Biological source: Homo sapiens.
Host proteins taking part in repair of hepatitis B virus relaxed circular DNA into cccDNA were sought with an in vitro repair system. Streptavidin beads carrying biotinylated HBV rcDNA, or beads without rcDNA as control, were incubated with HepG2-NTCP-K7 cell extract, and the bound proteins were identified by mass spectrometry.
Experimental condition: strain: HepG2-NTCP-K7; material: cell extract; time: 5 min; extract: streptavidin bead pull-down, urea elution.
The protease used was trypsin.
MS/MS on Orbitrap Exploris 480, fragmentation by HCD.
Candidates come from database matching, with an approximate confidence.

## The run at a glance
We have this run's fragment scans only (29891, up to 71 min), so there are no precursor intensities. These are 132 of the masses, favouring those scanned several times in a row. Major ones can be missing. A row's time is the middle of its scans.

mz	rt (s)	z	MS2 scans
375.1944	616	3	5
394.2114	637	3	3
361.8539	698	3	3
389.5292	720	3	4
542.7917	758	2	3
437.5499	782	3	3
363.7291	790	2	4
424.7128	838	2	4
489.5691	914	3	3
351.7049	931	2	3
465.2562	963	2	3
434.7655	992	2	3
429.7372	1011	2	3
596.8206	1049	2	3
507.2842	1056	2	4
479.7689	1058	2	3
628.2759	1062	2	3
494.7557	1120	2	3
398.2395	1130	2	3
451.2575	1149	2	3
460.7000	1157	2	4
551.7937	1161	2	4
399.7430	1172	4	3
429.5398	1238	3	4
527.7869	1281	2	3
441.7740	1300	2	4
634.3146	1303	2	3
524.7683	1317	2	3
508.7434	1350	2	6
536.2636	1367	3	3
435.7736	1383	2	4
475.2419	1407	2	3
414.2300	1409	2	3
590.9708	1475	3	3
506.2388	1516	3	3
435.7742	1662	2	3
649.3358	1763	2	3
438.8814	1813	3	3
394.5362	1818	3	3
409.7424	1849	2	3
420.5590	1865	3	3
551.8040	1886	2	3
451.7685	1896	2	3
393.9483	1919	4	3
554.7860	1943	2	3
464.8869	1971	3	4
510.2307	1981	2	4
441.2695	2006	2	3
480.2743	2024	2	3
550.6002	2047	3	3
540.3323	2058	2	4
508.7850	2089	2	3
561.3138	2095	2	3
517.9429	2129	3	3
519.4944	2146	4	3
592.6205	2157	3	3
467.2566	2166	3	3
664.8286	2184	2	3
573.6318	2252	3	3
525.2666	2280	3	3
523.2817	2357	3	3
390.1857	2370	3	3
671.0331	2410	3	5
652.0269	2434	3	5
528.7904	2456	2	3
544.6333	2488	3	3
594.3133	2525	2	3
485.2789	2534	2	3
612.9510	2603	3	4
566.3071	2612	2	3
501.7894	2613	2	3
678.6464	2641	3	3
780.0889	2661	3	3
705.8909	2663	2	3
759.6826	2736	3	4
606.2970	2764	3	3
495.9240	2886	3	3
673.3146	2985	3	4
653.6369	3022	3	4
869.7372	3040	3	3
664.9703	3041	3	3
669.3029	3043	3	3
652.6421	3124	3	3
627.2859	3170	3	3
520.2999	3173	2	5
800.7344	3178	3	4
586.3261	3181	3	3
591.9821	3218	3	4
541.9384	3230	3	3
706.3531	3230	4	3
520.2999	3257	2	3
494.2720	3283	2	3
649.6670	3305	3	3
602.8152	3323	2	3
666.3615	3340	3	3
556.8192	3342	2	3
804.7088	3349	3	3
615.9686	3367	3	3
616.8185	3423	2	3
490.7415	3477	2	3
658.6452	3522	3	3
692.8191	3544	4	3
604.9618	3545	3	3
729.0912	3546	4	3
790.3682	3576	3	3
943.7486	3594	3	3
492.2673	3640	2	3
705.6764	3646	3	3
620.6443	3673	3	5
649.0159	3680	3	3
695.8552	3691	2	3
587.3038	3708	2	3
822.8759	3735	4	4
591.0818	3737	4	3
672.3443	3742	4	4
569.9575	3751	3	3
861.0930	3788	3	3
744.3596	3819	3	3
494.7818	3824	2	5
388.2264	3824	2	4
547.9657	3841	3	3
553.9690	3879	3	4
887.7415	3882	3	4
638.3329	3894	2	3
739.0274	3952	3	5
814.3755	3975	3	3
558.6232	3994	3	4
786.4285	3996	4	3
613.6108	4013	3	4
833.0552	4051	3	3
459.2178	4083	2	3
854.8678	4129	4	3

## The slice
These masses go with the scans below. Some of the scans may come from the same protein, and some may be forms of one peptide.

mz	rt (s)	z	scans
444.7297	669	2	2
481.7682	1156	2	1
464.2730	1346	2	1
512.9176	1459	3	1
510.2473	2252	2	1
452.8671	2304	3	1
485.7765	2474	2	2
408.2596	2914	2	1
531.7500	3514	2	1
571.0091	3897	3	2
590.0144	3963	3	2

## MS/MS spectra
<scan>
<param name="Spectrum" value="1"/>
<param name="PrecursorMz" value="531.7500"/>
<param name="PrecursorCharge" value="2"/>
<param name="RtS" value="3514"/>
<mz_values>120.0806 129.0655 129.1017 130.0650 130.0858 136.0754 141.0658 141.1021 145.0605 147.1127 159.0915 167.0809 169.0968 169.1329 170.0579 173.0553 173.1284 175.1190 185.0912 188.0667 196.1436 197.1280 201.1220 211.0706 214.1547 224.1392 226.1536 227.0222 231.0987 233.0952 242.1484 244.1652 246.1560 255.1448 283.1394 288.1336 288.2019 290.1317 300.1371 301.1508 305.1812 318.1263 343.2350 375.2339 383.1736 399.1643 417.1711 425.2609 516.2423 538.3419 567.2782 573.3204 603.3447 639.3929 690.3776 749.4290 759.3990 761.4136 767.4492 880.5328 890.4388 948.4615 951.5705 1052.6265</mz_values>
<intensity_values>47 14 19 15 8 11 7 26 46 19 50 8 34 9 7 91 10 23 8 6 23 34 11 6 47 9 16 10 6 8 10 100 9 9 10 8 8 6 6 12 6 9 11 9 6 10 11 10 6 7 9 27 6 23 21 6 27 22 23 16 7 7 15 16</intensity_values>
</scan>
Fragment assignments:
y1 +K 147.1127
y2 +P 244.1652
y3 +V 343.2350
y5 +TE 573.3204
y6 +W 759.3990
y7 +M 890.4388
b1 +[Carbamyl]-E 173.0553
y1-H2O 129.1017
y1-NH3 130.0858
y2-H2O 226.1536
a1 145.0605
internal WTEV 516.2423
immonium W 159.0915
Sequence: [Carbamyl]-EMWTEVPK
Probability correct: 90%
Protein: Small nuclear ribonucleoprotein Sm D2 (SNRPD2, P62316)

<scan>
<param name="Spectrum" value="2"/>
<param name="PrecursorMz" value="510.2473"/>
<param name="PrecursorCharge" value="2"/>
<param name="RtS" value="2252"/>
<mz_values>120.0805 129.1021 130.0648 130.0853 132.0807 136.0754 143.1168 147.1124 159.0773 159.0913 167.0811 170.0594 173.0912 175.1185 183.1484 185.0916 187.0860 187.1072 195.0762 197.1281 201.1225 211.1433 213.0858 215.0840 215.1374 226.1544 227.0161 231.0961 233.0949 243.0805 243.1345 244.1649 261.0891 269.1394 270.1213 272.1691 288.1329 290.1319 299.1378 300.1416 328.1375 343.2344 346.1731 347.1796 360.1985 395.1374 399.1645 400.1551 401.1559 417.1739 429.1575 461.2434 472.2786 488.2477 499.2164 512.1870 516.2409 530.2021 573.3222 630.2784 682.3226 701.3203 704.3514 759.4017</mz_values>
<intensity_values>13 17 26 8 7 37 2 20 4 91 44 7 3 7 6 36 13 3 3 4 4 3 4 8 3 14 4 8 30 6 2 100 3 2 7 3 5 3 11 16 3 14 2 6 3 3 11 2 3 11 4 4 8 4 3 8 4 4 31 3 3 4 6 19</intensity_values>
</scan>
Against scan 1, the neutral mass is about 43.01 Da lighter. The peaks in common include scan 1's y1, y2, y3, y5 and y6.
Fragment assignments:
y1 +K 147.1124
y2 +P 244.1649
y3 +V 343.2344
y4 +E 472.2786
y5 +T 573.3222
y6 +W 759.4017
b2 +EM 261.0891
y1-H2O 129.1021
y1-NH3 130.0853
y2-H2O 226.1544
b2-H2O 243.0805
b3-H2O 429.1575
b4-H2O 530.2021
a2 233.0949
internal VP 197.1281
internal TE-H2O 213.0858
internal TE 231.0961
internal WT-H2O 270.1213
internal WT 288.1329
internal WTE-H2O 399.1645
internal WTE 417.1739
internal WTEV 516.2409
immonium W 159.0913
Sequence: EMWTEVPK
Probability correct: 99%
Protein: Small nuclear ribonucleoprotein Sm D2 (SNRPD2, P62316)

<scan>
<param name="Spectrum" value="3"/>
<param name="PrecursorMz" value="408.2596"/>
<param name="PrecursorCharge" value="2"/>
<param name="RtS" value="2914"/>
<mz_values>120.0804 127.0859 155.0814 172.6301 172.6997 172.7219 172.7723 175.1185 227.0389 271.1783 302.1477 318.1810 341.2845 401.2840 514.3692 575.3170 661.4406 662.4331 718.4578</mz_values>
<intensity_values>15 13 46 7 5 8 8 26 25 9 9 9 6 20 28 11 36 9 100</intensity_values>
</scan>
Fragment assignments:
y1 +R 175.1185
y3 +LL 401.2840
y4 +I 514.3692
y5 +F 661.4406
y6 +G 718.4578
b2 +PG 155.0814
b3 +F 302.1477
y2-NH3 271.1783
a2 127.0859
internal GFI 318.1810
immonium F 120.0804
Sequence: PGFILLR
Probability correct: 99%
Protein: Telomere length regulation protein TEL2 homolog (TELO2, Q9Y4R8)

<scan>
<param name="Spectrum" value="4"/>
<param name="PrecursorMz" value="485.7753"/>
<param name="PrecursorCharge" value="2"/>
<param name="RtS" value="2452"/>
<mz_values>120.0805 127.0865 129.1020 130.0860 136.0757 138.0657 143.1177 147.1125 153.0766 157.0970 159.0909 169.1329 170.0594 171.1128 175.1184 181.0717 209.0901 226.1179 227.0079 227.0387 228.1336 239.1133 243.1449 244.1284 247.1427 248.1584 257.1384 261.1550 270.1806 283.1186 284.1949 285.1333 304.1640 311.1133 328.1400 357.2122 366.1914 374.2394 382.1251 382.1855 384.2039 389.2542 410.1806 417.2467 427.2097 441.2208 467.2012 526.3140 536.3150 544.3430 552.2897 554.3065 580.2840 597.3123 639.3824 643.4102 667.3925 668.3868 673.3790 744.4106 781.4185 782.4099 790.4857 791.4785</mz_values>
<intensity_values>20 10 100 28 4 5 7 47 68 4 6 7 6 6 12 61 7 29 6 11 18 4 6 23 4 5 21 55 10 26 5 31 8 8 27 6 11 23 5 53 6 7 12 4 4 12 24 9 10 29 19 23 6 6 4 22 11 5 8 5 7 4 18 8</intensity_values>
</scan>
Fragment assignments:
y1 +K 147.1125
y2 +N 261.1550
y3 +L 374.2394
y5 +GI 544.3430
y6 +V 643.4102
y7 +F 790.4857
b1 +[Carbamyl]-H 181.0717
b2 +F 328.1400
b3 +V 427.2097
b5 +GI 597.3123
y1-H2O 129.1020
y1-NH3 130.0860
y2-H2O 243.1449
y2-NH3 244.1284
y3-NH3 357.2122
a1 153.0766
internal GI-CO 143.1177
internal VG 157.0970
internal GI 171.1128
internal LN 228.1336
internal FV 247.1427
internal VGI 270.1806
internal GIL 284.1949
internal FVG 304.1640
internal FVGI 417.2467
immonium F 120.0805
Sequence: [Carbamyl]-HFVGILNK
Probability correct: 90%
Protein: DNA-directed RNA polymerase I subunit RPA49 (POLR1E, Q9GZS1)

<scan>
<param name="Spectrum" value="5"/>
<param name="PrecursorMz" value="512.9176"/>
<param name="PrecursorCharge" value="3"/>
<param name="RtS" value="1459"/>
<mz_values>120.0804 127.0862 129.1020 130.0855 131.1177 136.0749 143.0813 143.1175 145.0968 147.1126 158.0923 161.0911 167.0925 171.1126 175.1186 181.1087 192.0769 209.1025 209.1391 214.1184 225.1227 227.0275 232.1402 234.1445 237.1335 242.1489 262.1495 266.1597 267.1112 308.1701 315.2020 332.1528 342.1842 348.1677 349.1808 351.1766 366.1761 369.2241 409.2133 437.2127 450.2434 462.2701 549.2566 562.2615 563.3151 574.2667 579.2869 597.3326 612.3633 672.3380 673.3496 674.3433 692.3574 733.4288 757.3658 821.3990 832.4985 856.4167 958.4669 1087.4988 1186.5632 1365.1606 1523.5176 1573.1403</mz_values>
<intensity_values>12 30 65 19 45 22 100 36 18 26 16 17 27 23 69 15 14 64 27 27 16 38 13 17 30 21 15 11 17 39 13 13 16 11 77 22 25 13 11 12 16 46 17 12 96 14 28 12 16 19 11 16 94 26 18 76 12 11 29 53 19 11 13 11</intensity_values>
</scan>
Fragment assignments:
y1 +R 175.1186
y2 +S 262.1495
y3 +S 349.1808
y4 +L 462.2701
y5 +T 563.3151
y6 +E 692.3574
y7 +E 821.3990
y8 +H 958.4669
y9 +E 1087.4988
y10 +V 1186.5632
b1 +[Carbamyl]-V 143.0813
b2 +A 214.1184
b3 +H 351.1766
b4 +V 450.2434
b5 +E 579.2869
y1-NH3 158.0923
y3-NH3 332.1528
y6-H2O 674.3433
internal AH-CO 181.1087
internal AH 209.1025
internal HV-CO 209.1391
internal HV 237.1335
internal AHV 308.1701
internal HVE-H2O 348.1677
internal HVE 366.1761
internal AHVE 437.2127
Sequence: [Carbamyl]-VAHVEHEETLSSR
Probability correct: 90%
Protein: Glypican-3 (GPC3, P51654)

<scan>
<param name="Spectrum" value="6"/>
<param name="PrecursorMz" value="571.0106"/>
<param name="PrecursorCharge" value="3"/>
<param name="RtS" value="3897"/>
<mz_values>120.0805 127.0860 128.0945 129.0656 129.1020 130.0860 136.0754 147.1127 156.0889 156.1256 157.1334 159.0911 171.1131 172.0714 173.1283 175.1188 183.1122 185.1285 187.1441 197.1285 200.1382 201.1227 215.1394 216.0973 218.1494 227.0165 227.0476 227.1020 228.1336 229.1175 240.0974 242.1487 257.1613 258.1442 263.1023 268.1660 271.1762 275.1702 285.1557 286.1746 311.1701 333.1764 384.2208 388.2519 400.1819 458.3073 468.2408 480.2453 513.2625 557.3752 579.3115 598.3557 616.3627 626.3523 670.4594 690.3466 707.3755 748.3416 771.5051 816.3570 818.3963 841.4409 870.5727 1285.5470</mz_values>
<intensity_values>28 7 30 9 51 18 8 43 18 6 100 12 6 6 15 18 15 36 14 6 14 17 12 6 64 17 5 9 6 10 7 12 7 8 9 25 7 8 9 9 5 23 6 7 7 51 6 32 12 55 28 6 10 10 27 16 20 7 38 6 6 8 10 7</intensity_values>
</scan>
Fragment assignments:
y1 +R 175.1188
y4 +GII 458.3073
y5 +V 557.3752
y6 +I 670.4594
y7 +T 771.5051
y8 +V 870.5727
b2 +IG 171.1131
b3 +N 285.1557
b4 +V 384.2208
b5 +E 513.2625
b6 +I 626.3523
b8 +SQ 841.4409
y2-NH3 271.1762
a3 257.1613
a6 598.3557
internal GNVE 400.1819
Sequence: IGNVEISQVTIVGIIR
Probability correct: 99%
Protein: Replication protein A 32 kDa subunit (RPA2, P15927)

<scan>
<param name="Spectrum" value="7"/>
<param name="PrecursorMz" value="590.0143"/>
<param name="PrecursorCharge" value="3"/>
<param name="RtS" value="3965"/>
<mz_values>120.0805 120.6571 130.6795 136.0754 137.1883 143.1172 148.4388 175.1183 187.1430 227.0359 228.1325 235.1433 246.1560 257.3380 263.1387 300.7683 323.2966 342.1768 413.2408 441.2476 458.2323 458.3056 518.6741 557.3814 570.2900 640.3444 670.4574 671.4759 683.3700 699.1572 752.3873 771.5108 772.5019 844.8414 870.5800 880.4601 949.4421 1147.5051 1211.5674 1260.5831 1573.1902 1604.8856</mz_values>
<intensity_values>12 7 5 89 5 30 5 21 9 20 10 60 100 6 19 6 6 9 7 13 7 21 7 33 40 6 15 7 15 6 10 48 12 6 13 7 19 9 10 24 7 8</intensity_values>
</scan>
Relative to scan 6, this peptide measures about 57.01 Da heavier. The peaks in common include that scan's y1, y4, y5, y6, y7 and y8. Moved by the same mass: that scan's b6 to 683.3700.
Fragment assignments:
y1 +R 175.1183
y4 +GII 458.3056
y5 +V 557.3814
y6 +I 670.4574
y7 +T 771.5108
y8 +V 870.5800
b2 +[Carbamidomethyl]-IG 228.1325
b3 +N 342.1768
b4 +V 441.2476
b5 +E 570.2900
b6 +I 683.3700
b7-H2O 752.3873
b8-H2O 880.4601
a1 143.1172
Sequence: [Carbamidomethyl]-IGNVEISQVTIVGIIR
Probability correct: 75%
Other contenders: another sequence or form (confidence 25%)
Protein: Replication protein A 32 kDa subunit (RPA2, P15927), if the peptide is right

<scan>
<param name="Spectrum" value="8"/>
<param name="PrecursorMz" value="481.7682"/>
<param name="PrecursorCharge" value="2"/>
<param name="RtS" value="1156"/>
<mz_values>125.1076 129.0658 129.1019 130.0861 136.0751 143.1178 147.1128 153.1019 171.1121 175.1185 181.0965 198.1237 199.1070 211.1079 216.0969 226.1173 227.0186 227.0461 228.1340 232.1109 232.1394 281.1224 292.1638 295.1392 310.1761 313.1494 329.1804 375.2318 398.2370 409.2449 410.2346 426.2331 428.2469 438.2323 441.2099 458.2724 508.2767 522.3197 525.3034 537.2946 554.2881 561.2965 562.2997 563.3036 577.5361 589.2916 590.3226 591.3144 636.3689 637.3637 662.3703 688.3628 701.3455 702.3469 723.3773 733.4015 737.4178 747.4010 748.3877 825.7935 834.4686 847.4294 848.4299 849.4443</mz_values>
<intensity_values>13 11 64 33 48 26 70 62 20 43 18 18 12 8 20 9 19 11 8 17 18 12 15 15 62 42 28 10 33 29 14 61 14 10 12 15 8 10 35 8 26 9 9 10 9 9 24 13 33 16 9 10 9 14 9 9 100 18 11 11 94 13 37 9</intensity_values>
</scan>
Fragment assignments:
y1 +K 147.1128
y2 +Y 310.1761
y3 +V 409.2449
y4 +I 522.3197
y5 +N 636.3689
y6 +T 737.4178
y7 +P 834.4686
b1 +[Carbamidomethyl]-A 129.0658
b2 +P 226.1173
b4 +TN 441.2099
b5 +I 554.2881
y1-H2O 129.1019
y1-NH3 130.0861
y2-H2O 292.1638
a2 198.1237
internal PTN-H2O 295.1392
internal PTN 313.1494
internal TNI 329.1804
internal PTNI 426.2331
internal TNIV 428.2469
internal PTNIV 525.3034
internal PTNIVY 688.3628
immonium Y 136.0751
Sequence: [Carbamidomethyl]-APTNIVYK
Probability correct: 90%
Protein: Replication protein A 32 kDa subunit (RPA2, P15927)

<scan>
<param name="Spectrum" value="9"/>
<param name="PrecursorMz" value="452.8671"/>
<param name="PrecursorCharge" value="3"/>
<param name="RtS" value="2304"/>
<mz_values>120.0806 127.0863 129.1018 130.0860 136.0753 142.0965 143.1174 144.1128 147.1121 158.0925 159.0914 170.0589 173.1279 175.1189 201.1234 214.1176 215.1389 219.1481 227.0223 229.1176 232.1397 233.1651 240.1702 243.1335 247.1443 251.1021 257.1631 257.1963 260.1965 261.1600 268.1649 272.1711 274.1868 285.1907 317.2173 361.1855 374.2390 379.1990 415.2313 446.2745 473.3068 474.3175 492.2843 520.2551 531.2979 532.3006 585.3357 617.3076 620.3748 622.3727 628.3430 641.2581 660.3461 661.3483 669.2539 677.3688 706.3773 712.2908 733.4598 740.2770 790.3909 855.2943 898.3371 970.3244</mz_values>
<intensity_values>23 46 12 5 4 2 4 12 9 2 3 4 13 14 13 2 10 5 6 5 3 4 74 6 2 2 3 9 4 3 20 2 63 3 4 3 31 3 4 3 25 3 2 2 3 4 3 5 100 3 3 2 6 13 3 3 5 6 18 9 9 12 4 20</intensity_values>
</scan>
Fragment assignments:
y1 +R 175.1189
y2 +V 274.1868
y4 +MD 520.2551
y5 +P 617.3076
b2 +ID 229.1176
b6 669.2539
y1-NH3 158.0925
y2-NH3 257.1631
a2 201.1234
a6 641.2581
Sequence: IDDMTAAPMDVR + a sodium ion in place of a proton (+21.982 Da) (site open)
Probability correct: 90%
Protein: Replication protein A 32 kDa subunit (RPA2, P15927)

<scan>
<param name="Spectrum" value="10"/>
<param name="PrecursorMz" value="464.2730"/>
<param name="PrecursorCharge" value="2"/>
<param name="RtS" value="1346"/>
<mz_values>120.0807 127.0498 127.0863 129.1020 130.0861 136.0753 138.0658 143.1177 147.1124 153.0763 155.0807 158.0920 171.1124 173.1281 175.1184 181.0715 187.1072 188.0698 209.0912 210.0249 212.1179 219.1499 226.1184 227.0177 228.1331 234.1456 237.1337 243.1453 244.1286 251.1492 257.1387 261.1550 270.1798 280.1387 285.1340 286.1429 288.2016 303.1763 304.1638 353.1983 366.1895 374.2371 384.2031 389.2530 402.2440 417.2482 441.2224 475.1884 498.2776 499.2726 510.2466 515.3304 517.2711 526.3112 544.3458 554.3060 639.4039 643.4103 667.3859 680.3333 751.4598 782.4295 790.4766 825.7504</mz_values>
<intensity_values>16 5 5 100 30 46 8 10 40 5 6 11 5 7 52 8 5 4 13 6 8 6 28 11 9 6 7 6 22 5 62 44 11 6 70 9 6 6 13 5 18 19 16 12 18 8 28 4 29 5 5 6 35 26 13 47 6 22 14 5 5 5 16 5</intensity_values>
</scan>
Compared with scan 4, the neutral mass is about 43.00 Da lighter. The peaks in common include scan 4's y1, y2, y3, y5, y6 and y7. Moved by the same mass: that scan's b2 to 285.1340, b3 to 384.2031, b5 to 554.3060.
Fragment assignments:
y1 +K 147.1124
y2 +N 261.1550
y3 +L 374.2371
y5 +GI 544.3458
y6 +V 643.4103
y7 +F 790.4766
b2 +HF 285.1340
b3 +V 384.2031
b4 +G 441.2224
b5 +I 554.3060
b6 +L 667.3859
y1-H2O 129.1020
y1-NH3 130.0861
y2-H2O 243.1453
y2-NH3 244.1286
b3-H2O 366.1895
a2 257.1387
a5 526.3112
internal GI-CO 143.1177
internal GI 171.1124
internal LN 228.1331
internal VGI 270.1798
internal FVG 304.1638
internal FVGI 417.2482
immonium F 120.0807
Sequence: HFVGILNK
Probability correct: 99%
Protein: DNA-directed RNA polymerase I subunit RPA49 (POLR1E, Q9GZS1)

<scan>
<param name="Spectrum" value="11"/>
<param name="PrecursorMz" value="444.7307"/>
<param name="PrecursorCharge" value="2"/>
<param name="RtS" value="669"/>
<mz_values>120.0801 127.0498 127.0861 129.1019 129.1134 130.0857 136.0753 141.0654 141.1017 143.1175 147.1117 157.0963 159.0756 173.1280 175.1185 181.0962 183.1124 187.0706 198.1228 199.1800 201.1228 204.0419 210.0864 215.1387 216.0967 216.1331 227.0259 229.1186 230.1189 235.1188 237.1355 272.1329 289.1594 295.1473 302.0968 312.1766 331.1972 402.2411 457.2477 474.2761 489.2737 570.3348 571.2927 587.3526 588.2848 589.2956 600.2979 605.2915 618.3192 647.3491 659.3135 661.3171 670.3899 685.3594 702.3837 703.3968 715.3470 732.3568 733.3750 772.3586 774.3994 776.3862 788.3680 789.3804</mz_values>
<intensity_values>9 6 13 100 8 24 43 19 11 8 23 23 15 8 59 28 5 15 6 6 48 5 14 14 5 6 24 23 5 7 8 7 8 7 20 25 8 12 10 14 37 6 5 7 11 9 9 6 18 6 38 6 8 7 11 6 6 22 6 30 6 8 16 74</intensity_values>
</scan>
Fragment assignments:
y1 +R 175.1185
y2 +N 289.1594
y3 +L 402.2411
y4 +S 489.2737
y5 +E 618.3192
y6 +N 732.3568
y7 +G 789.3804
b2 +VG 157.0963
b6 600.2979
y2-NH3 272.1329
y6-NH3 715.3470
y7-NH3 772.3586
a2 129.1019
immonium R 129.1134
Sequence: VGNESLNR
Probability correct: 99%
Protein: DNA-directed RNA polymerase I subunit RPA49 (POLR1E, Q9GZS1)

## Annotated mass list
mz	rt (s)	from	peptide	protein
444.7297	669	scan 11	VGNESLNR	POLR1E
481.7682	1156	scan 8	[Carbamidomethyl]-APTNIVYK	RPA2
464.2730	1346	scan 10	HFVGILNK	POLR1E
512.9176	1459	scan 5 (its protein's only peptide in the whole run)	[Carbamyl]-VAHVEHEETLSSR	GPC3 (rests on one peptide)
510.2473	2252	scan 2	EMWTEVPK	SNRPD2
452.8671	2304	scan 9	IDDMTAAPMDVR with a sodium ion in place of a proton (+21.982 Da); the site is not settled	RPA2
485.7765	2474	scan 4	[Carbamyl]-HFVGILNK	POLR1E
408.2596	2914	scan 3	PGFILLR	TELO2
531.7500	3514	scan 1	[Carbamyl]-EMWTEVPK	SNRPD2
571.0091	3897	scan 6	IGNVEISQVTIVGIIR	RPA2
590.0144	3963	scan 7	[Carbamidomethyl]-IGNVEISQVTIVGIIR (uncertain)	RPA2, if the peptide is right

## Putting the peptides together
- Scans 4, 10 and 11: 2 peptides of DNA-directed RNA polymerase I subunit RPA49 (POLR1E, Q9GZS1). These scans cover residues 87-94 and 159-166 of its 419 residues.
- Scans 6, 8 and 9: 3 peptides of Replication protein A 32 kDa subunit (RPA2, P15927). These scans cover residues 66-81 and 86-105 of its 270 residues. Scan 7 may belong here too.